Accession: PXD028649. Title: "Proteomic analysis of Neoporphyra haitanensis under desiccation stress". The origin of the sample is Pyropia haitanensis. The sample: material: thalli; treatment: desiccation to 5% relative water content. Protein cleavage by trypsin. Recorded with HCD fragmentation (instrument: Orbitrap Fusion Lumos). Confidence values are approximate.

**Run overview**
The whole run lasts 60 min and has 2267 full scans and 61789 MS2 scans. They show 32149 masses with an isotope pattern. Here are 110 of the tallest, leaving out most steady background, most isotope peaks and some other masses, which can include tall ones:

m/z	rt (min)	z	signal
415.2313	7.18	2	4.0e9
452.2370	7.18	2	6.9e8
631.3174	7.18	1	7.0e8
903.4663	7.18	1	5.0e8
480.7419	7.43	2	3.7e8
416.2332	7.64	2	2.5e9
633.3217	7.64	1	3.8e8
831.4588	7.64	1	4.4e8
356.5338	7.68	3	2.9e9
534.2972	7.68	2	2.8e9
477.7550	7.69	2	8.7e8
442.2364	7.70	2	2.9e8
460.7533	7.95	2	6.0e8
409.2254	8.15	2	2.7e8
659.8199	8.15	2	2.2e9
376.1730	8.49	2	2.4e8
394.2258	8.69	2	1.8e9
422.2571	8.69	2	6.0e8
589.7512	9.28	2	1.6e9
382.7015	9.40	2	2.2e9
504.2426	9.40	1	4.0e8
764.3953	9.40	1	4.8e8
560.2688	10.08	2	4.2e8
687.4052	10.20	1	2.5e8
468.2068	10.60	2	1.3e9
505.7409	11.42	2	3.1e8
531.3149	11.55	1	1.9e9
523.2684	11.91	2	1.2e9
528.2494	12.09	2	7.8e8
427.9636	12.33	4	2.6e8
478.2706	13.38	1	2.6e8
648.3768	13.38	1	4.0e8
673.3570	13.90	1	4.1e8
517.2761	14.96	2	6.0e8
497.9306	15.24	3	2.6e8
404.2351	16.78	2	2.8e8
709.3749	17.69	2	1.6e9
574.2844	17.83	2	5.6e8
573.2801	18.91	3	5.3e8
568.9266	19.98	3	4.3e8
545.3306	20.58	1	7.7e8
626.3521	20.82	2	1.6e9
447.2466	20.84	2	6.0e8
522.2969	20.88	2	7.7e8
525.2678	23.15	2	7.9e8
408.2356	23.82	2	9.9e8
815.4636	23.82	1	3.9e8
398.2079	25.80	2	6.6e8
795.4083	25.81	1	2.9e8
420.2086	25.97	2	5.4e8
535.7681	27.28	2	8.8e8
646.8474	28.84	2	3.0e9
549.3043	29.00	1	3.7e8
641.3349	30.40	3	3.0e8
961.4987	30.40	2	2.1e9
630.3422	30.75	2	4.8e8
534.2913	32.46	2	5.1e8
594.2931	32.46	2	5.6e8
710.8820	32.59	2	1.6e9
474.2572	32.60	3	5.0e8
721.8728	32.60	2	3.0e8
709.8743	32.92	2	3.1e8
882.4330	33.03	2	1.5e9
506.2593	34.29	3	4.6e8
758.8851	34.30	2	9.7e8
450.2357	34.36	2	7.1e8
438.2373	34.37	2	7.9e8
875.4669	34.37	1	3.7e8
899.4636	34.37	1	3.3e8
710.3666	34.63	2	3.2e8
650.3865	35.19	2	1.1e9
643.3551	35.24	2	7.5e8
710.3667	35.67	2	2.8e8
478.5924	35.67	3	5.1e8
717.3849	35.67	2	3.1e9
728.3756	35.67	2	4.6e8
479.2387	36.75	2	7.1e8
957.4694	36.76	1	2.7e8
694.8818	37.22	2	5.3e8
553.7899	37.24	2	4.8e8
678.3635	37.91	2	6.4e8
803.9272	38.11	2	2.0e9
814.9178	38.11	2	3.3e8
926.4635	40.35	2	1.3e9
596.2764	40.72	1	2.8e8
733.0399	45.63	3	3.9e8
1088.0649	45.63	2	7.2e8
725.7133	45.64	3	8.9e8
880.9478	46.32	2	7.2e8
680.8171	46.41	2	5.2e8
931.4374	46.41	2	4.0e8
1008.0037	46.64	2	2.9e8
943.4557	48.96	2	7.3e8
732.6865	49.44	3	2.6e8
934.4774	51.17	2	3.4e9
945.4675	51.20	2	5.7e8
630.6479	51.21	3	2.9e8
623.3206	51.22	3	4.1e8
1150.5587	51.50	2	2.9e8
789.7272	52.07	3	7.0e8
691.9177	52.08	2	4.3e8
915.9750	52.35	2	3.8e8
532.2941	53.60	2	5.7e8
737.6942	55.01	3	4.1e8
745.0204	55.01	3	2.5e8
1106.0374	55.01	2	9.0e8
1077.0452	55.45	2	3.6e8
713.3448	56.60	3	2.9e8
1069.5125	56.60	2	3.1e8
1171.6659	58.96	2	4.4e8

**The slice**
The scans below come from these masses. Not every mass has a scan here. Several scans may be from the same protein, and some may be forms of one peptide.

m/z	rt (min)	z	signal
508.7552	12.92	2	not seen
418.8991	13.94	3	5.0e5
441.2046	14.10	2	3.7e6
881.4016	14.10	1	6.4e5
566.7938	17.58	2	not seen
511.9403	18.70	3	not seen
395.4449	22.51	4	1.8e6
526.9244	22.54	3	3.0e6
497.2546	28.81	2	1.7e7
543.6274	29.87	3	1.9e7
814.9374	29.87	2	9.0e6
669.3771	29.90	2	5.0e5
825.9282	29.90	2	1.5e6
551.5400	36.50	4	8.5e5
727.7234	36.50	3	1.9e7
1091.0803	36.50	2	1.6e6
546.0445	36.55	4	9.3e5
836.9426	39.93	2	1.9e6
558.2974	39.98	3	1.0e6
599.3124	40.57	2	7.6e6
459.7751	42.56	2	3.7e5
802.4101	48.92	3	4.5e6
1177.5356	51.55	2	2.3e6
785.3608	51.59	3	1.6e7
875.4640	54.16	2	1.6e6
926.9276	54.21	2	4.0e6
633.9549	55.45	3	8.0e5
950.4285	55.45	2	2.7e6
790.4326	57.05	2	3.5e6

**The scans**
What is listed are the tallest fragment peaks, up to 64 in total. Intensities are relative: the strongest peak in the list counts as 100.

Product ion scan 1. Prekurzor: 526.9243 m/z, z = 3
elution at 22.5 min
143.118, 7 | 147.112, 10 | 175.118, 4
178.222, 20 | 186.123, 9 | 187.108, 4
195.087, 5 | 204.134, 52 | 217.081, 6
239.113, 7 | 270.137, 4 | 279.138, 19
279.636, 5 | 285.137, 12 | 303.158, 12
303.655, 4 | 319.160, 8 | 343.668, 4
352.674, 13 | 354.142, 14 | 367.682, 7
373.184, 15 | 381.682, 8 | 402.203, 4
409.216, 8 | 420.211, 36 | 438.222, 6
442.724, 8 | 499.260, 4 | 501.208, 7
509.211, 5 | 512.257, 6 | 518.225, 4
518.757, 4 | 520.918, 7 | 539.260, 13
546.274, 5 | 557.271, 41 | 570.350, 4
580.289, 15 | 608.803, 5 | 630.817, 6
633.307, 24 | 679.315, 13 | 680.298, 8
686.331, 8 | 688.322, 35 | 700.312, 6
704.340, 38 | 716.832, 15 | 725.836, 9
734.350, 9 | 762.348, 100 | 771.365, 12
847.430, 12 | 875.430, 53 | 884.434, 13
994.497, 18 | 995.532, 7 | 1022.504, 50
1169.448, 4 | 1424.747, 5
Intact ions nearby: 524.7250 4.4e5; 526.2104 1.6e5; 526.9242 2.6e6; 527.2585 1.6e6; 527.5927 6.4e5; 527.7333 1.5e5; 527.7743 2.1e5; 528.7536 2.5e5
Peak annotations:
147.11 → y1
186.12 → y2-H2O
187.11 → y2-NH3
204.13 → y2
217.08 → b2
239.11 → int(HT)
270.14 → y5-H2O²⁺
279.14 → y5²⁺
285.14 → int(FH)
319.16 → y3
343.67 → y6-H2O²⁺
352.67 → y6²⁺
354.14 → int(HTD)
373.18 → b3
381.68 → b6²⁺
402.20 → y4-H2O
409.22 → y7²⁺
420.21 → y4
438.22 → b7²⁺
501.21 → int(FHTD)
520.92 → p-H2O³⁺
539.26 → y5-H2O
546.27 → y9-H2O²⁺
557.27 → y5
580.29 → b9²⁺
630.82 → b10²⁺
633.31 → b5
679.32 → b11-H2O²⁺
686.33 → y6-H2O
688.32 → b11²⁺
704.34 → y6
716.83 → b12²⁺
734.35 → a6
762.35 → b6
847.43 → a7
875.43 → b7
1022.50 → b8
Peptide candidates:
* TDRPYEIFHTDGK (99%)
Protein: Uncharacterized protein (I4F81_005985, A0ACC3BZZ0, Pyropia yezoensis)

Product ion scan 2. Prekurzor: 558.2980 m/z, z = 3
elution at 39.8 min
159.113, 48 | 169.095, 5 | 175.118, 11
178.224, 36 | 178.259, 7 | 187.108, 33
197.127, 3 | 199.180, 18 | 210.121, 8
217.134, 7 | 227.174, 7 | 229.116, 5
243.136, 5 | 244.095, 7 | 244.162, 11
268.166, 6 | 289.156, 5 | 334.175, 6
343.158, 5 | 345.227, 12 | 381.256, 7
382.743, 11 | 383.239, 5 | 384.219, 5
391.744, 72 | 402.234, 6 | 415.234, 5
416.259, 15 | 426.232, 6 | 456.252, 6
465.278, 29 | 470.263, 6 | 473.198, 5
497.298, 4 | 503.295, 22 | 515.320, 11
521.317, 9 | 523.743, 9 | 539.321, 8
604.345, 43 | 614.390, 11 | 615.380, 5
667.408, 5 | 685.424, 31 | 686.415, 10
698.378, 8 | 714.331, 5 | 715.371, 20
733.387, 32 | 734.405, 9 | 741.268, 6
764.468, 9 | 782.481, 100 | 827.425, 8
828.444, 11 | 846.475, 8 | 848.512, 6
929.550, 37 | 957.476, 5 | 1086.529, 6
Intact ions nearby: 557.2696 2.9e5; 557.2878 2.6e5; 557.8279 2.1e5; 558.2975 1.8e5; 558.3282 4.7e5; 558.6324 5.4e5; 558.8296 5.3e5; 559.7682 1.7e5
Peak annotations:
175.12 → y1
199.18 → a2
227.17 → b2
345.23 → y3
416.26 → y4
470.26 → b4
503.30 → y5
604.35 → y6
698.38 → b6
715.37 → y7-H2O
733.39 → y7
827.43 → b7
846.48 → y8
1086.53 → y10-H2O
Peptide candidates:
* IIQDVEELETSAAVR (99%)
Protein: Uncharacterized protein (I4F81_002466, A0ACC3BQH7, Pyropia yezoensis)

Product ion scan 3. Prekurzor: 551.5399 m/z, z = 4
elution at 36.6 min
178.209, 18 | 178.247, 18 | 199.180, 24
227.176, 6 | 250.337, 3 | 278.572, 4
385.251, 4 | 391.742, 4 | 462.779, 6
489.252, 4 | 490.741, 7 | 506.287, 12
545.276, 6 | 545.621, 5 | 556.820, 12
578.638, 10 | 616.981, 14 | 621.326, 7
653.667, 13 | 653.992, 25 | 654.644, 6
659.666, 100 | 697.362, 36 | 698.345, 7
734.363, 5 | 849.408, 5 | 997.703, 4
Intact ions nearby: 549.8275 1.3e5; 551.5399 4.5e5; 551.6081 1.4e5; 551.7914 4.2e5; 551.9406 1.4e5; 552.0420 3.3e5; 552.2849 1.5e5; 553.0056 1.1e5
Peak annotations:
199.18 → a2
227.18 → b2
391.74 → y7²⁺
462.78 → y9²⁺
506.29 → y10²⁺
556.82 → y11²⁺
616.98 → y17³⁺
659.67 → y18³⁺
697.36 → y19³⁺
849.41 → b7
Peptide candidates:
* IIQDVEELETSAAVRPGTPR + a sodium ion in place of a proton (+21.982 Da) (site open) (40%)
* something unlisted (60%)
Protein: Uncharacterized protein (I4F81_002466, A0ACC3BQH7, Pyropia yezoensis), if the peptide is right

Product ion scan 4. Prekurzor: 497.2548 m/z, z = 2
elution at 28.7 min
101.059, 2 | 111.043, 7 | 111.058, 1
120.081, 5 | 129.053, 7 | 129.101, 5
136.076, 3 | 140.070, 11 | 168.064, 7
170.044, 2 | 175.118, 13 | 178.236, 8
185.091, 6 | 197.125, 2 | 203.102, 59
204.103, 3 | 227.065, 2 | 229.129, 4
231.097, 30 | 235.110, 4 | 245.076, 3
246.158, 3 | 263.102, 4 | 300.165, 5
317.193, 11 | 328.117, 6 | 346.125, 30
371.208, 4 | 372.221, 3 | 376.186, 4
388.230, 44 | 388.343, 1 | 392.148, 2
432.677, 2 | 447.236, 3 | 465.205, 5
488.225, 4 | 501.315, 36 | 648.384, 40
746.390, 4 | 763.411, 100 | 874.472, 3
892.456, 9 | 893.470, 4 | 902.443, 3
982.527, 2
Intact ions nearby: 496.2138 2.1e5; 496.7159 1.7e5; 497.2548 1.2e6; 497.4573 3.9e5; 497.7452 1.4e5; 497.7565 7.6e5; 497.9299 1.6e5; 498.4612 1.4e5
Peak annotations:
120.08 → imm. F
175.12 → y1
203.10 → a2
204.10 → a2+i
227.07 → int(ED-H2O)
229.13 → y2-NH3
231.10 → b2
235.11 → int(DF-CO)
245.08 → int(ED)
246.16 → y2
263.10 → int(DF)
300.17 → y3-NH3
317.19 → y3
328.12 → b3-H2O
346.13 → b3
371.21 → y4-NH3
376.19 → int(DFL)
388.23 → y4
392.15 → int(EDF)
501.32 → y5
648.38 → y6
746.39 → y7-NH3
763.41 → y7
892.46 → y8
Peptide candidates:
* TEDFLAAAR (99%)
Protein: Uncharacterized protein (I4F81_005985, A0ACC3BZZ0, Pyropia yezoensis)

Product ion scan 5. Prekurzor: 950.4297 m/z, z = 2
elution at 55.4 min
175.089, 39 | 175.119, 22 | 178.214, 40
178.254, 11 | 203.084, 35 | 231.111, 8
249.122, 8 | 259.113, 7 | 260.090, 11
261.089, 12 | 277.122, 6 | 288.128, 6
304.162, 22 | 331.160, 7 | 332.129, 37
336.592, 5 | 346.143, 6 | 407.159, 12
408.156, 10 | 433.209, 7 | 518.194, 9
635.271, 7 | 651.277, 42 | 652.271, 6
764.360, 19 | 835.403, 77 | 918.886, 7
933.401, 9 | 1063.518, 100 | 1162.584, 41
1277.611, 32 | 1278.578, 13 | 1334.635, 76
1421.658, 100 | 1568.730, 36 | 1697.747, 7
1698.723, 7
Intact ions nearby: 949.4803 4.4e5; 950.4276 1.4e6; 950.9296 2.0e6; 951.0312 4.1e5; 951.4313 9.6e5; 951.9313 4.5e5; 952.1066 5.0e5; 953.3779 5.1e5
Peak annotations:
175.09 → a2
175.12 → y1
203.08 → b2
260.09 → int(SGD)
261.09 → int(ME)
304.16 → y2
332.13 → b3
407.16 → int(FSGD)
408.16 → int(MEF)
433.21 → y3
651.28 → y5
764.36 → y6
835.40 → y7
933.40 → y8-NH3
1063.52 → y9
1162.58 → y10
1277.61 → y11
1334.64 → y12
1421.66 → y13
1568.73 → y14
1697.75 → y15
Peptide candidates:
* AMEFSGDVIDALSMEER (99%)
Protein: Uncharacterized protein (I4F81_005985, A0ACC3BZZ0, Pyropia yezoensis)

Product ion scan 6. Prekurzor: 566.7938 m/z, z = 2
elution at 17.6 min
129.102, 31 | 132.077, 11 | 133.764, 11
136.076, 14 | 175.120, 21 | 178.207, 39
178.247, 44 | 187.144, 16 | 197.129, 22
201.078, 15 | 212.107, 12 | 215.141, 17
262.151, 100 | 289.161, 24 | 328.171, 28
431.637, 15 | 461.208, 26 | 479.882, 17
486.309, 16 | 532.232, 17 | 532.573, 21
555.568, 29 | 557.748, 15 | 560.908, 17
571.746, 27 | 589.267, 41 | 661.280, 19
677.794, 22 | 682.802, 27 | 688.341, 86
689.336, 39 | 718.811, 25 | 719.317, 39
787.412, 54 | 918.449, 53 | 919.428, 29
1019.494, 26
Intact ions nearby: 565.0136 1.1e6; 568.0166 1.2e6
Peak annotations:
175.12 → y1
187.14 → a2
197.13 → b2-H2O
215.14 → b2
289.16 → y2
328.17 → b3-H2O
461.21 → y4
589.27 → y5
688.34 → y6
787.41 → y7
918.45 → y8
1019.49 → y9
Peptide candidates:
* ITMVVQGDNR (99%)
Protein: Acetolactate synthase small subunit (ilvH, Q1XDQ7, Pyropia yezoensis)

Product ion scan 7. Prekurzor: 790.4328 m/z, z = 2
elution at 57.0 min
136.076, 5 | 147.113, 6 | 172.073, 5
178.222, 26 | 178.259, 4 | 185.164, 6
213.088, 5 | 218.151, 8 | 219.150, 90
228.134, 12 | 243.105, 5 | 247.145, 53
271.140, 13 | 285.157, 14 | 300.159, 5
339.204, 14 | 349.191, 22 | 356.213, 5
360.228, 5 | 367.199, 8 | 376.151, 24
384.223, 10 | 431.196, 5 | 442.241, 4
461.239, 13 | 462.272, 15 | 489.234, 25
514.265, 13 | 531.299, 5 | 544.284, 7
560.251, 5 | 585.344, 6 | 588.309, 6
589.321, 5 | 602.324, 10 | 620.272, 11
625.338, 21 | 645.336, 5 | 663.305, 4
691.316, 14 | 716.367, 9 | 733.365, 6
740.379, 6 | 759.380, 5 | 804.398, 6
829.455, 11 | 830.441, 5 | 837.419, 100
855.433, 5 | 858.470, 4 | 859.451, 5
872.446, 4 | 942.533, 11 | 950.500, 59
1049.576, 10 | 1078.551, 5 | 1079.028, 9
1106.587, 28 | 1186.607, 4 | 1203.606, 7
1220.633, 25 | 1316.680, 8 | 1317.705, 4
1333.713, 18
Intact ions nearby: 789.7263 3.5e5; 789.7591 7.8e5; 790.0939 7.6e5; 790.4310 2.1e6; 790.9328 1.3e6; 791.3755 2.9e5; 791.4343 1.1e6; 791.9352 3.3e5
Peak annotations:
136.08 → imm. Y
147.11 → y1
172.07 → int(NG)
213.09 → int(PD)
218.15 → y2
219.15 → a2
228.13 → int(LN)
247.15 → b2
271.14 → int(NGV)
285.16 → int(LNG)
349.19 → y3
360.23 → b3
376.15 → int(PDY)
384.22 → int(VLNG)
462.27 → y4
489.23 → int(LPDY)
514.27 → b5-NH3
531.30 → b5
620.27 → int(PDYIM)
625.34 → y5
691.32 → int(PDYIMA)
740.38 → y6
837.42 → y7
950.50 → y8
1049.58 → y9
1106.59 → y10
1203.61 → y11-NH3
1220.63 → y11
1316.68 → y12-NH3
1333.71 → y12
Peptide candidates:
* FVLNGVLPDYIMAK (99%)
Protein: Uncharacterized protein (I4F81_005985, A0ACC3BZZ0, Pyropia yezoensis)

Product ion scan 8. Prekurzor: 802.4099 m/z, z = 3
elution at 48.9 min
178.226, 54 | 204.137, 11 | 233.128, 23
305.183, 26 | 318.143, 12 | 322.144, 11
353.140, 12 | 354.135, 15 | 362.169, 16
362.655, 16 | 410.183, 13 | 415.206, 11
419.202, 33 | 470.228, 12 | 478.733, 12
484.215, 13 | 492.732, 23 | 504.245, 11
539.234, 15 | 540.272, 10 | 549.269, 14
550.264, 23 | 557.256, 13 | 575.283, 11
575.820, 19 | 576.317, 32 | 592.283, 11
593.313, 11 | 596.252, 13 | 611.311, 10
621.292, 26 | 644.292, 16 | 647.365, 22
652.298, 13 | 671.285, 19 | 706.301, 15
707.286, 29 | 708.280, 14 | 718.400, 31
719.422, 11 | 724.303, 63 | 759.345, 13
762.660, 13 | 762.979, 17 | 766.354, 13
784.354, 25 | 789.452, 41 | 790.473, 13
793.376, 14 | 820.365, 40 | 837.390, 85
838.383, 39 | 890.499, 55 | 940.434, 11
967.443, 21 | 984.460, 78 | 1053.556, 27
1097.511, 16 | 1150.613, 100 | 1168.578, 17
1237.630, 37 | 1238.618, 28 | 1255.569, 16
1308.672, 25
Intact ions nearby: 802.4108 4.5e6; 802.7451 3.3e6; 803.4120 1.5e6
Peak annotations:
204.14 → y2
305.18 → y3
354.14 → b7-NH3²⁺
362.17 → int(PYT)
362.66 → b7²⁺
410.18 → b4
419.20 → b8²⁺
484.22 → b9-NH3²⁺
492.73 → b9²⁺
504.25 → int(PYTAA)
540.27 → b10-H2O²⁺
549.27 → b10²⁺
575.28 → int(PYTAAA)
575.82 → y12²⁺
596.25 → b6
647.37 → y7
706.30 → b7-H2O
707.29 → b7-NH3
718.40 → y8
724.30 → b7
789.45 → y9
820.37 → b8-NH3
837.39 → b8
890.50 → y10
967.44 → b9-NH3
984.46 → b9
1053.56 → y11
1150.61 → y12
1168.58 → b11
1237.63 → y13
1308.67 → y14
Peptide candidates:
* QGHSEGQIFLASPYTAAASAITGK (99%)
Protein: Uncharacterized protein (I4F81_005985, A0ACC3BZZ0, Pyropia yezoensis)

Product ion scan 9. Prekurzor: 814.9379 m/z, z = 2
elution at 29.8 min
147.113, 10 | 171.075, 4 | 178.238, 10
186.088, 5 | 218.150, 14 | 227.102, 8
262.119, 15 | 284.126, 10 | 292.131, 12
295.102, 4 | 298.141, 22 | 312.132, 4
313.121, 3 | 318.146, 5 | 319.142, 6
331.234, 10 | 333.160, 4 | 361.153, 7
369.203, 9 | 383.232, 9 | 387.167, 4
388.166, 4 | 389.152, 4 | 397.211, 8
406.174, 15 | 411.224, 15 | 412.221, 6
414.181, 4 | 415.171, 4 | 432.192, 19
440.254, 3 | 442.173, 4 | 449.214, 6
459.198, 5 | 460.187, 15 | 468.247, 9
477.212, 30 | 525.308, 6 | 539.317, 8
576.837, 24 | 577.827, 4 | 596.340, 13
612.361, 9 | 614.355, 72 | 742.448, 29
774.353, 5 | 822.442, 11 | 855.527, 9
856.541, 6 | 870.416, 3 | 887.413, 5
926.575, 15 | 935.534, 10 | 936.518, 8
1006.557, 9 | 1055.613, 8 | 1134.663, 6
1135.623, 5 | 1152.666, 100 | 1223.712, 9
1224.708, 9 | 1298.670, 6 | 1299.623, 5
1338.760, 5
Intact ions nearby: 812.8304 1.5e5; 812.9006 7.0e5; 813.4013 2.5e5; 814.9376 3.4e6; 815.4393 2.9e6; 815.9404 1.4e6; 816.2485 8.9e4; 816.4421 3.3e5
Peak annotations:
147.11 → y1
186.09 → int(NA)
218.15 → y2
227.10 → int(PE)
262.12 → int(FN)
284.13 → int(PAD)
292.13 → b3
298.14 → int(APE)
319.14 → int(GFN)
331.23 → y3
388.17 → b4-H2O
389.15 → b4-NH3
397.21 → int(PADI)
406.17 → b4
411.22 → int(PEAI)
412.22 → int(KPAD)
449.21 → a5
459.20 → b5-H2O
460.19 → b5-NH3
468.25 → int(PADIA)
477.21 → b5
539.32 → int(PEAIK)
576.84 → y11²⁺
596.34 → y6-H2O
612.36 → y12²⁺
614.36 → y6
742.45 → y7
774.35 → b8
855.53 → y8
870.42 → b9-NH3
887.41 → b9
926.58 → y9
1055.61 → y10
1134.66 → y11-H2O
1135.62 → y11-NH3
1152.67 → y11
1223.71 → y12
1224.71 → y12+i
Peptide candidates:
* SGFNAPEAIKPADIAK (99%)
Protein: Uncharacterized protein (I4F81_002466, A0ACC3BQH7, Pyropia yezoensis)

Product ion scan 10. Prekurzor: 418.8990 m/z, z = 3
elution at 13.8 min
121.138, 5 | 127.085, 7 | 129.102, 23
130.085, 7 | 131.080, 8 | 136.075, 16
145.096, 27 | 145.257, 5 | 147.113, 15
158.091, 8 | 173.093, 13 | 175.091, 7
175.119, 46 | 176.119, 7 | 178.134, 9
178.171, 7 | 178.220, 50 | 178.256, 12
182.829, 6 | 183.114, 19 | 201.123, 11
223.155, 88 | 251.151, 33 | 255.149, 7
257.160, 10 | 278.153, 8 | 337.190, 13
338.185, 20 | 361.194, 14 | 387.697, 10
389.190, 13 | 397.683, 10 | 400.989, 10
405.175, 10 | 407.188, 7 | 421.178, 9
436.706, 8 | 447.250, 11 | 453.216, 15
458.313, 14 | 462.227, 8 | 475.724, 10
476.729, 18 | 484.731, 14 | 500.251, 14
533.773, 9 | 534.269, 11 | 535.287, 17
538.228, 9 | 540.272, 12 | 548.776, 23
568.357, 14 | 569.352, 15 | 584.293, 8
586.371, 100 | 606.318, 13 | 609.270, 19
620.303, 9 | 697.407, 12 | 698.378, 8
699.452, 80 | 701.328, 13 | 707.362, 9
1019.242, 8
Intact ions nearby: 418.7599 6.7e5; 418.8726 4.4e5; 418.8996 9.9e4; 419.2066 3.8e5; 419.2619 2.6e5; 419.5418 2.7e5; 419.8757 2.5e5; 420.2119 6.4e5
Peak annotations: none made
Peptide candidates: not identified

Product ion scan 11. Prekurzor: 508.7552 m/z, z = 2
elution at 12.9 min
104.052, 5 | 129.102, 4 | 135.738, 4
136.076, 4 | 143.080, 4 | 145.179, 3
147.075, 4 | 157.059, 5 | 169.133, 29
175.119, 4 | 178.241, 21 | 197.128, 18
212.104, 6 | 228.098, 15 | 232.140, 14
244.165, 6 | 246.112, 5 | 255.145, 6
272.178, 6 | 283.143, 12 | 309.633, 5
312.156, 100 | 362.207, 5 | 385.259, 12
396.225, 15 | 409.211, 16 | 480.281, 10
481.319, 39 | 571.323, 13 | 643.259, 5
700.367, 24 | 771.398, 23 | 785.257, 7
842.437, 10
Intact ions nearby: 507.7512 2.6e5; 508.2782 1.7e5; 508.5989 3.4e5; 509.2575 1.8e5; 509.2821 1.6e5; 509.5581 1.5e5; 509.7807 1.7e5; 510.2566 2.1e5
Peak annotations:
147.08 → a2
157.06 → b2-H2O
175.12 → y1
228.10 → b3-H2O
246.11 → b3
255.15 → y2-NH3
272.18 → y2
385.26 → y3
571.32 → y5
700.37 → y6
771.40 → y7
842.44 → y8
Peptide candidates:
* SSAAEADLPR (98%)
Protein: Uncharacterized protein (I4F81_007985, A0ACC3C5Q1, Pyropia yezoensis)

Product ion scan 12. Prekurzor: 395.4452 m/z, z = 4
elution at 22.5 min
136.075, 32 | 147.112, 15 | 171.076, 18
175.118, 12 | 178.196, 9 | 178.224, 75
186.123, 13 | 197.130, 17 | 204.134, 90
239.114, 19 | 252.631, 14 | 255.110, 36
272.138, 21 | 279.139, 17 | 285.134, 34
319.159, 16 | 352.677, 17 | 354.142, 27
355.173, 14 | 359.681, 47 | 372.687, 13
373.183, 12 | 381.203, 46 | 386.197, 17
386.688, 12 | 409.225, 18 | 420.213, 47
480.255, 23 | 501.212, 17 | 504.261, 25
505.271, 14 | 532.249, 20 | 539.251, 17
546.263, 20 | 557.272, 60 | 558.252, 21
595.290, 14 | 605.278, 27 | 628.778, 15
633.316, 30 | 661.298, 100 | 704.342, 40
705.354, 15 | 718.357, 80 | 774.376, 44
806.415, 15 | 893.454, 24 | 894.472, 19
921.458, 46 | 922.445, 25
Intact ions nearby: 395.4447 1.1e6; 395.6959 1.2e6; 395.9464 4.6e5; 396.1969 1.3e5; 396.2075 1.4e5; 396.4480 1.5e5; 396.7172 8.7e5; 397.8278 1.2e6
Same neutral mass as scan 1, at another charge and at about the same time. Shared peaks include scan 1's y2, y3, y4, y5, y5²⁺, y6, y6²⁺ and y7²⁺.
Peak annotations:
136.08 → imm. Y
147.11 → y1
186.12 → y2-H2O
204.13 → y2
279.14 → y5²⁺
319.16 → y3
352.68 → y6²⁺
354.14 → int(HTD)
355.17 → b3-H2O
373.18 → b3
409.23 → y7²⁺
420.21 → y4
501.21 → int(FHTD)
539.25 → y5-H2O
546.26 → y9-H2O²⁺
557.27 → y5
595.29 → y10-NH3²⁺
704.34 → y6
Peptide candidates:
* TDRPYEIFHTDGK (99%)
Protein: Uncharacterized protein (I4F81_005985, A0ACC3BZZ0, Pyropia yezoensis)

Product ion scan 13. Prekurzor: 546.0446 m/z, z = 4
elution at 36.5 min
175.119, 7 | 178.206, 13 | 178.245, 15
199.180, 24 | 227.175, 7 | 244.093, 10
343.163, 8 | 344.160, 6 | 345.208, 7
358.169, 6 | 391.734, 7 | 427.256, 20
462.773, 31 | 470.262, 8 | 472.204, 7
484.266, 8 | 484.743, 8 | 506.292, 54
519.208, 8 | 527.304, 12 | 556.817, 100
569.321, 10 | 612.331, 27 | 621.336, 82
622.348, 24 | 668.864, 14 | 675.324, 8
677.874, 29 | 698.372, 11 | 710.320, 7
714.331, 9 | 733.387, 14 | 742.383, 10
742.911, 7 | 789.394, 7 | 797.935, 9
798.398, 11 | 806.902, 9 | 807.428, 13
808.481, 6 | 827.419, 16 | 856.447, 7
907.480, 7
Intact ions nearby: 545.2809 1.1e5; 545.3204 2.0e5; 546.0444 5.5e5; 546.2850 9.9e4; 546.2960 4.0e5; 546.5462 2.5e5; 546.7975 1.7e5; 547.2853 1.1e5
Compared with scan 2, this peptide measures about 508.28 Da heavier. The peaks in common include scan 2's b2, b4, b6, b7 and y1.
Peak annotations:
175.12 → y1
199.18 → a2
227.18 → b2
244.09 → int(QD)
343.16 → int(QDV)
391.73 → y7²⁺
427.26 → y8²⁺
462.77 → y9²⁺
470.26 → b4
472.20 → int(QDVE)
506.29 → y10²⁺
527.30 → y5
556.82 → y11²⁺
569.32 → b5
612.33 → y12-H2O²⁺
621.34 → y12²⁺
668.86 → y13-H2O²⁺
677.87 → y13²⁺
698.37 → b6
733.39 → y14-H2O²⁺
742.38 → y14²⁺
798.40 → y15-NH3²⁺
827.42 → b7
856.45 → y16²⁺
Peptide candidates:
* IIQDVEELETSAAVRPGTPR (99%)
Protein: Uncharacterized protein (I4F81_002466, A0ACC3BQH7, Pyropia yezoensis)

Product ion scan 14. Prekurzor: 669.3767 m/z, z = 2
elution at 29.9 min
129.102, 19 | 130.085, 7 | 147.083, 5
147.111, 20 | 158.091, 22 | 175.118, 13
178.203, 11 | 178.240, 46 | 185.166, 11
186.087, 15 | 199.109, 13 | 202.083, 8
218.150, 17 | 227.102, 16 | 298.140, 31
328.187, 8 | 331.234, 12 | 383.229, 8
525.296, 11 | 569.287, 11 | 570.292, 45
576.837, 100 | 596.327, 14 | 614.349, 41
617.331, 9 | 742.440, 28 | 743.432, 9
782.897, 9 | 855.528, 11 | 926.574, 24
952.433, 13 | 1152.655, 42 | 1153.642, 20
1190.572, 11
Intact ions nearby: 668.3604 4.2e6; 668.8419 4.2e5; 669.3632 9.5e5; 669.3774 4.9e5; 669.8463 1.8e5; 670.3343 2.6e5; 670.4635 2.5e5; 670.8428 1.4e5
Relative to scan 9, this peptide measures about 291.12 Da lighter. The two peak together, so the shorter may have broken off the longer in the ion source. Shared peaks include that scan's y2, y3, y6, y7, y8, y9, y11 and y11²⁺. Shifted by that mass: scan 9's b5 to 186.09 (b2 here).
Peak annotations:
129.10 → y1-H2O
130.09 → y1-NH3
147.11 → y1
158.09 → a2
186.09 → b2
199.11 → int(PE-CO)
218.15 → y2
227.10 → int(PE)
298.14 → int(APE)
331.23 → y3
576.84 → y11²⁺
596.33 → b12²⁺
614.35 → y6
742.44 → y7
855.53 → y8
926.57 → y9
1152.66 → y11
Peptide candidates:
* NAPEAIKPADIAK (99%)
Protein: Uncharacterized protein (I4F81_002466, A0ACC3BQH7, Pyropia yezoensis)

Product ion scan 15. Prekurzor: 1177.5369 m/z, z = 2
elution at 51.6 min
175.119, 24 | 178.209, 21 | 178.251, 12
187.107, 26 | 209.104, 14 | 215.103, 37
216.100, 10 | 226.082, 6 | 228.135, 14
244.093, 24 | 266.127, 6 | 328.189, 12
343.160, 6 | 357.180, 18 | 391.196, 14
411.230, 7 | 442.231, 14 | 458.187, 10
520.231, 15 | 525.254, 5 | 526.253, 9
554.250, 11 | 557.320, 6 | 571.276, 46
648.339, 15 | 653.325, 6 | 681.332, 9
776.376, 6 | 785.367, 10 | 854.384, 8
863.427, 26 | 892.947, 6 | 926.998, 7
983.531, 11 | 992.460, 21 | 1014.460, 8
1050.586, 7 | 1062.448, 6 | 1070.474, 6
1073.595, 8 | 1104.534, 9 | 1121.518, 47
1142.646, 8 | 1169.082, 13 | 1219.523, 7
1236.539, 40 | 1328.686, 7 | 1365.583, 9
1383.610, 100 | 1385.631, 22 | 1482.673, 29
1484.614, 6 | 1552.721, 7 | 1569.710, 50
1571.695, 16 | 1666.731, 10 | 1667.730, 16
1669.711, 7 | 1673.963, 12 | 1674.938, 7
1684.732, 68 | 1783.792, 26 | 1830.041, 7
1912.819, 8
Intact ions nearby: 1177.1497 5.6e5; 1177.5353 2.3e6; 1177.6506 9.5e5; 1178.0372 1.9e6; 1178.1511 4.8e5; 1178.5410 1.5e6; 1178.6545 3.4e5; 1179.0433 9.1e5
Peak annotations:
175.12 → y1
187.11 → a2
215.10 → b2
216.10 → int(SQ)
226.08 → int(NE-H2O)
228.14 → int(LN)
244.09 → int(NE)
328.19 → b3
343.16 → int(NEV)
357.18 → int(LNE)
391.20 → y3
442.23 → b4
458.19 → int(NEVD)
520.23 → y4
554.25 → b5-NH3
571.28 → b5
648.34 → y5
653.33 → b6-NH3
776.38 → y6
785.37 → b7
854.38 → b8-H2O
863.43 → y7
1070.47 → y18²⁺
1482.67 → y12
1569.71 → y13
1666.73 → y14-H2O
1667.73 → y14-NH3
1684.73 → y14
1783.79 → y15
1912.82 → y16
Peptide candidates:
* N[Deamidated]VLNEVDSIFDEDSQKETDR (95%)
Protein: Uncharacterized protein (I4F81_002466, A0ACC3BQH7, Pyropia yezoensis)

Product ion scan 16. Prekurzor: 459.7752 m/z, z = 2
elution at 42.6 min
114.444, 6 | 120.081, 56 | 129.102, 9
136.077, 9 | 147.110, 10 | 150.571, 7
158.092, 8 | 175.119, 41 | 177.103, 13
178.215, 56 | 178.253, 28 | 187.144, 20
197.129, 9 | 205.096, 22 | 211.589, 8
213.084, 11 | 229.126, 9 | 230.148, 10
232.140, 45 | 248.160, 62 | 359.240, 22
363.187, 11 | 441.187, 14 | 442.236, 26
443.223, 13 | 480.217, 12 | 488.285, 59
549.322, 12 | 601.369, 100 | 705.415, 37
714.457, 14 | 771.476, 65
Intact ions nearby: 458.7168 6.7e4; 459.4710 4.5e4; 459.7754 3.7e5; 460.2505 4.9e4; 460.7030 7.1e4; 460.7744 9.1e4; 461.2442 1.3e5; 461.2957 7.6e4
Peak annotations:
120.08 → imm. F
158.09 → y1-NH3
175.12 → y1
177.10 → a2
205.10 → b2
229.13 → y2-NH3
359.24 → y3
488.29 → y4
601.37 → y5
714.46 → y6
771.48 → y7
Peptide candidates:
* FGIIEIAR (99%)
Protein: Acetolactate synthase small subunit (ilvH, Q1XDQ7, Pyropia yezoensis)

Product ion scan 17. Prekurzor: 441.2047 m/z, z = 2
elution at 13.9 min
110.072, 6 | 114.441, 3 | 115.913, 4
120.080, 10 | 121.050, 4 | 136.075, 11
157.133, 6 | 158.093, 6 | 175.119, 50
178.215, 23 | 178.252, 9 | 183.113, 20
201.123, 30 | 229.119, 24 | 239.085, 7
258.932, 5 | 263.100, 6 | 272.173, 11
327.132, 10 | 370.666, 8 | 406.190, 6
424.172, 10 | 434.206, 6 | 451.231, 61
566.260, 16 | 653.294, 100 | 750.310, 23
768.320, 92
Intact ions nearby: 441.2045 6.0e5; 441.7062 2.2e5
Peak annotations:
120.08 → imm. F
158.09 → y1-NH3
175.12 → y1
201.12 → a2
229.12 → b2
434.21 → y3-NH3
451.23 → y3
566.26 → y4
653.29 → y5
750.31 → y6-H2O
768.32 → y6
Peptide candidates:
* LDSDFER (99%)
Protein: Uncharacterized protein (I4F81_002466, A0ACC3BQH7, Pyropia yezoensis)

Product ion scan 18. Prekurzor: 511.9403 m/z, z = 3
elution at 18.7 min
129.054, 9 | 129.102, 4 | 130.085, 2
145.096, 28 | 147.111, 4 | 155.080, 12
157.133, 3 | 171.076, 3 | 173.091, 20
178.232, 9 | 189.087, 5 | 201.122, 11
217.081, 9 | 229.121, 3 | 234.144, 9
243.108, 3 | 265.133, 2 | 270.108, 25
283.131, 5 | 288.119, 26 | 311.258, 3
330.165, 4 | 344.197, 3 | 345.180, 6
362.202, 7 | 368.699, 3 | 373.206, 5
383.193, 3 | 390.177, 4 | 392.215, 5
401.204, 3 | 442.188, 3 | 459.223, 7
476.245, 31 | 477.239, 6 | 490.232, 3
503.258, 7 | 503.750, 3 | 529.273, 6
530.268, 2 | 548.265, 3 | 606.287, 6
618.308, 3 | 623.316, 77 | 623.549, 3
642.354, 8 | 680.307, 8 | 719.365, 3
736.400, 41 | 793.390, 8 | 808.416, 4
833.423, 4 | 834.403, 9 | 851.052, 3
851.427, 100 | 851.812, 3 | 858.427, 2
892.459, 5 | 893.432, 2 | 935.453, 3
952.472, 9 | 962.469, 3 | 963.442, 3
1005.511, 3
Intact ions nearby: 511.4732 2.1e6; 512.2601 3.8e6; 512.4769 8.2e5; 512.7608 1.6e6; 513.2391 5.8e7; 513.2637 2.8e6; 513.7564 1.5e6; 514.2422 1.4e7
Peak annotations:
129.10 → y1-H2O
130.09 → y1-NH3
147.11 → y1
157.13 → a2
392.22 → y4
529.27 → y5
642.35 → y6
680.31 → b7
793.39 → b8
892.46 → b9
Peptide candidates:
* ALDHGADLVLHSGTK (85%)
* something unlisted (15%)
Protein: Uncharacterized protein (I4F81_001118, A0ACC3BKR7, Pyropia yezoensis)

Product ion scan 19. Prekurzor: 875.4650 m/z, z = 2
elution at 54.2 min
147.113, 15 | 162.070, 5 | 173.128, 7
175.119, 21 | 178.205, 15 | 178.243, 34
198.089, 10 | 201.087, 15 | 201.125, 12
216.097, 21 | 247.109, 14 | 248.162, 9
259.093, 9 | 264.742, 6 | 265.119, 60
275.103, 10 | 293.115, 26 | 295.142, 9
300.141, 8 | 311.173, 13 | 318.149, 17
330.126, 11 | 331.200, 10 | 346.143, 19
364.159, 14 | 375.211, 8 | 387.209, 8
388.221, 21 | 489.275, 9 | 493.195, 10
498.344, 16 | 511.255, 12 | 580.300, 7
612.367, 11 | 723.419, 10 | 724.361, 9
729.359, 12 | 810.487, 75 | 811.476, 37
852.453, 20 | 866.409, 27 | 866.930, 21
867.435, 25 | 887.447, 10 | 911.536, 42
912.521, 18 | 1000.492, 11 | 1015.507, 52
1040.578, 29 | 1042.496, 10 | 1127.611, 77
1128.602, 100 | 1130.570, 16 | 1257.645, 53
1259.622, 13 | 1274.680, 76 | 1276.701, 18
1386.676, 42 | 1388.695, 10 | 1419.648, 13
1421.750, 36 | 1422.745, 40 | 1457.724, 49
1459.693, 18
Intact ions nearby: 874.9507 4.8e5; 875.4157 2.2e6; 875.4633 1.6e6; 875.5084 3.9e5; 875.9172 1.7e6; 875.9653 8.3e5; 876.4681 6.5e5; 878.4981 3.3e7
Peak annotations:
175.12 → y1
198.09 → b3-H2O
216.10 → b3
311.17 → b4-H2O
498.34 → y4
810.49 → y7
911.54 → y8
1040.58 → y9
1127.61 → y10
1257.65 → y11-NH3
1274.68 → y11
1421.75 → y12
1422.75 → y12+i
Peptide candidates:
* GASLFFSETPTNPLIR (99%)
Protein: Uncharacterized protein (I4F81_001118, A0ACC3BKR7, Pyropia yezoensis)

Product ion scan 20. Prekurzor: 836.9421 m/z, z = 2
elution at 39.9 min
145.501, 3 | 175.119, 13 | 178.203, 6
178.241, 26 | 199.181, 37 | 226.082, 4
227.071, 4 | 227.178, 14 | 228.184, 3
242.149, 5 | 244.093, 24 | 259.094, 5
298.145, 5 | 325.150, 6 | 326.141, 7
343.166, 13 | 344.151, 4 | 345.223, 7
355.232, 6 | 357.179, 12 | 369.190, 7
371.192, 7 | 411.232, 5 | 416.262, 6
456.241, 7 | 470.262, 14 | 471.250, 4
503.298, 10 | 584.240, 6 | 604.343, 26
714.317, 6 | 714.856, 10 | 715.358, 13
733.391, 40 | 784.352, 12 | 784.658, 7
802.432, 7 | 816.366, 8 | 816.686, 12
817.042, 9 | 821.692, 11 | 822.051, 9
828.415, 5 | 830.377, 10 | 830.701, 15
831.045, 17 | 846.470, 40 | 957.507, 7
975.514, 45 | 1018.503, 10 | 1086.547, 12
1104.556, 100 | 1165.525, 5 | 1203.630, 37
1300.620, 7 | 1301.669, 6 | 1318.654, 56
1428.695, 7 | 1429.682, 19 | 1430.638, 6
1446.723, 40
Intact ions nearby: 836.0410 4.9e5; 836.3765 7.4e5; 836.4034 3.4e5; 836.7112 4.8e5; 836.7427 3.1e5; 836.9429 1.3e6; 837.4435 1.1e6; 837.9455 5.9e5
Same neutral mass as scan 2, in a different charge state and at about the same time. Shared peaks include that scan's b4, y1, y3, y4, y5, y6, y7 and y8.
Peak annotations:
175.12 → y1
199.18 → a2
227.18 → b2
242.15 → int(IQ)
244.09 → int(QD)
259.09 → int(EE)
345.22 → y3
355.23 → b3
357.18 → int(IQD)
416.26 → y4
470.26 → b4
471.25 → int(VEEL)
503.30 → y5
604.34 → y6
714.86 → y13-H2O²⁺
715.36 → y13-H2O²⁺+i
733.39 → y7
828.42 → p-NH3²⁺
846.47 → y8
957.51 → y9-H2O
975.51 → y9
1086.55 → y10-H2O
1104.56 → y10
1203.63 → y11
1300.62 → y12-H2O
1318.65 → y12
1428.70 → y13-H2O
1429.68 → y13-NH3
1446.72 → y13
Peptide candidates:
* IIQDVEELETSAAVR (99%)
Protein: Uncharacterized protein (I4F81_002466, A0ACC3BQH7, Pyropia yezoensis)

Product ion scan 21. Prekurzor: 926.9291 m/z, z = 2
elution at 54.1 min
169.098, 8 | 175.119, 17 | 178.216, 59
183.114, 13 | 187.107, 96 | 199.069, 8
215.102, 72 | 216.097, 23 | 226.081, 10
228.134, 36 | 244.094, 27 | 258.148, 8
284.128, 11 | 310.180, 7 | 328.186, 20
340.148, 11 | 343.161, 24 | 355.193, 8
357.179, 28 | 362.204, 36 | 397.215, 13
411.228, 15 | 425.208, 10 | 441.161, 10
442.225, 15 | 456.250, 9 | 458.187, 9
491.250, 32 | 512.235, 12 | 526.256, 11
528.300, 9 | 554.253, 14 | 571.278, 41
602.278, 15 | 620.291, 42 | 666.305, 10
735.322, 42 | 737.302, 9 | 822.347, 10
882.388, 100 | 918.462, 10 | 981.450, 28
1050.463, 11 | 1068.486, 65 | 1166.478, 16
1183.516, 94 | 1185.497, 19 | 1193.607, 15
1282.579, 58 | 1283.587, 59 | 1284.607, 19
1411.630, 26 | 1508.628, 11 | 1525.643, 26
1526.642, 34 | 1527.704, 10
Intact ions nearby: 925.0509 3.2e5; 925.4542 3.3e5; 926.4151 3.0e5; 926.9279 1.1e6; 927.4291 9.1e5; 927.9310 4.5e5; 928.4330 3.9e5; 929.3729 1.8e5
Relative to scan 15, this peptide measures about 501.22 Da lighter. Shared peaks include scan 15's b2, b3, b4 and b5. Shifted by that mass: that scan's y7 to 362.20 (y3 here), y12 to 981.45 (y8 here), y13 to 1068.49 (y9 here), y14 to 1183.52 (y10 here), y15 to 1282.58 (y11 here).
Peak annotations:
187.11 → a2
215.10 → b2
216.10 → int(SQ)
226.08 → int(NE-H2O)
228.13 → int(LN)
244.09 → int(NE)
258.15 → y2-NH3
310.18 → b3-H2O
328.19 → b3
343.16 → int(NEV)
357.18 → int(LNE)
362.20 → y3
425.21 → b4-NH3
442.23 → b4
458.19 → int(NEVD)
554.25 → b5-NH3
571.28 → b5
981.45 → y8
1050.46 → y9-H2O
1068.49 → y9
1166.48 → y10-NH3
1183.52 → y10
1282.58 → y11
1283.59 → y11+i
1411.63 → y12
1508.63 → y13-NH3
1525.64 → y13
1526.64 → y13+i
Peptide candidates:
* N[Deamidated]VLNEVDSIFDEDSQK (95%)
Protein: Uncharacterized protein (I4F81_002466, A0ACC3BQH7, Pyropia yezoensis)

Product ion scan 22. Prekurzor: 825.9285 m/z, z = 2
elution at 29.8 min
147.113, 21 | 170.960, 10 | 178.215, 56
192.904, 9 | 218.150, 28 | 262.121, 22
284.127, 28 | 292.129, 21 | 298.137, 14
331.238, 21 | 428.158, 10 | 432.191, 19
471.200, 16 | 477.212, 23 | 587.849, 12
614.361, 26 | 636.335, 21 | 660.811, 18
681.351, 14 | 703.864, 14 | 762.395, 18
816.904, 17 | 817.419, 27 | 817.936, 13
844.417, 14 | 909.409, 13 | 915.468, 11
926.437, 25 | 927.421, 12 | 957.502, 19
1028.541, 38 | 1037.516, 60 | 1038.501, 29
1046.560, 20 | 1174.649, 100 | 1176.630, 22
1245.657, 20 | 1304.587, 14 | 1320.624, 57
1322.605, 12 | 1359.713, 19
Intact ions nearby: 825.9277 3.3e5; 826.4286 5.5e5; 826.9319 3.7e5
Compared with scan 9, this peptide measures about 21.98 Da heavier. The peaks in common include scan 9's b3, b5, y1, y2, y3 and y6. Shifted by that mass: scan 9's b9 to 909.41, y11 to 1174.65.
Peak annotations:
147.11 → y1
218.15 → y2
262.12 → int(FN)
284.13 → int(PAD)
292.13 → b3
331.24 → y3
477.21 → b5
614.36 → y6
660.81 → b13²⁺
817.42 → p-NH3²⁺
909.41 → b9
1037.52 → b10
1174.65 → y11
1320.62 → b13
1359.71 → y13
Peptide candidates:
* SGFNAPEAIKPADIAK with a sodium ion in place of a proton (+21.982 Da) (unlocalised) (90%)
Protein: Uncharacterized protein (I4F81_002466, A0ACC3BQH7, Pyropia yezoensis)

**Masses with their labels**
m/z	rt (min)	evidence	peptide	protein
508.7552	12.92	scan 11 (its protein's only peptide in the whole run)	SSAAEADLPR	Uncharacterized protein (A0ACC3C5Q1) (rests on one peptide)
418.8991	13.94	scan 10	unassigned	-
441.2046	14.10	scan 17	LDSDFER	Uncharacterized protein (A0ACC3BQH7)
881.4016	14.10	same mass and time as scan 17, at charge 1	LDSDFER	Uncharacterized protein (A0ACC3BQH7)
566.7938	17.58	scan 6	ITMVVQGDNR	ilvH
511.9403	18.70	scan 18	ALDHGADLVLHSGTK	Uncharacterized protein (A0ACC3BKR7)
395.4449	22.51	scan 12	TDRPYEIFHTDGK	Uncharacterized protein (A0ACC3BZZ0)
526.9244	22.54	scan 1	TDRPYEIFHTDGK	Uncharacterized protein (A0ACC3BZZ0)
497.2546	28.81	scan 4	TEDFLAAAR	Uncharacterized protein (A0ACC3BZZ0)
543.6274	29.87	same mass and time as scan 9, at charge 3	SGFNAPEAIKPADIAK	Uncharacterized protein (A0ACC3BQH7)
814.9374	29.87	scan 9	SGFNAPEAIKPADIAK	Uncharacterized protein (A0ACC3BQH7)
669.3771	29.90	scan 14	NAPEAIKPADIAK	Uncharacterized protein (A0ACC3BQH7)
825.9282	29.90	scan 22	SGFNAPEAIKPADIAK, carrying a sodium ion in place of a proton (+21.982 Da) at an undetermined site	Uncharacterized protein (A0ACC3BQH7)
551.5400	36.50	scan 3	IIQDVEELETSAAVRPGTPR with a sodium ion in place of a proton (+21.982 Da) (unlocalised) (only a guess)	Uncharacterized protein (A0ACC3BQH7), if the peptide is right
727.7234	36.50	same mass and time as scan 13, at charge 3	IIQDVEELETSAAVRPGTPR	Uncharacterized protein (A0ACC3BQH7)
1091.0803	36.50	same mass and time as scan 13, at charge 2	IIQDVEELETSAAVRPGTPR	Uncharacterized protein (A0ACC3BQH7)
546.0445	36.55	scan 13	IIQDVEELETSAAVRPGTPR	Uncharacterized protein (A0ACC3BQH7)
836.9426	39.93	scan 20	IIQDVEELETSAAVR	Uncharacterized protein (A0ACC3BQH7)
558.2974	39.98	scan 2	IIQDVEELETSAAVR	Uncharacterized protein (A0ACC3BQH7)
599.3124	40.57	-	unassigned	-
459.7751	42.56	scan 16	FGIIEIAR	ilvH
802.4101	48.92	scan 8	QGHSEGQIFLASPYTAAASAITGK	Uncharacterized protein (A0ACC3BZZ0)
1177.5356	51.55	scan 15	N[Deamidated]VLNEVDSIFDEDSQKETDR	Uncharacterized protein (A0ACC3BQH7)
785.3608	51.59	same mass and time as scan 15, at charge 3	N[Deamidated]VLNEVDSIFDEDSQKETDR	Uncharacterized protein (A0ACC3BQH7)
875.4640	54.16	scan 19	GASLFFSETPTNPLIR	Uncharacterized protein (A0ACC3BKR7)
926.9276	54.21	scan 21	N[Deamidated]VLNEVDSIFDEDSQK	Uncharacterized protein (A0ACC3BQH7)
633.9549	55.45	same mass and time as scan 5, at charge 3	AMEFSGDVIDALSMEER	Uncharacterized protein (A0ACC3BZZ0)
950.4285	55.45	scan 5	AMEFSGDVIDALSMEER	Uncharacterized protein (A0ACC3BZZ0)
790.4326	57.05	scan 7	FVLNGVLPDYIMAK	Uncharacterized protein (A0ACC3BZZ0)

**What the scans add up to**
- Scans 1, 4, 5, 7, 8 and 12: 5 peptides of Uncharacterized protein (I4F81_005985, A0ACC3BZZ0, Pyropia yezoensis). These scans cover residues 242-255, 274-290, 321-333, 384-392 and 475-498 of its 522 residues.
- Scans 2, 9, 13, 14, 15, 17, 20, 21 and 22: 7 peptides of Uncharacterized protein (I4F81_002466, A0ACC3BQH7, Pyropia yezoensis). These scans cover residues 27-42, 96-115, 120-139 and 154-160 of its 166 residues. Scan 3 may belong here too.
- Scans 6 and 16: 2 peptides of Acetolactate synthase small subunit (ilvH, Q1XDQ7, Pyropia yezoensis). These scans cover residues 46-55 and 141-148 of its 174 residues.
- Scans 18 and 19: 2 peptides of Uncharacterized protein (I4F81_001118, A0ACC3BKR7, Pyropia yezoensis). These scans cover residues 310-325 and 357-371 of its 564 residues.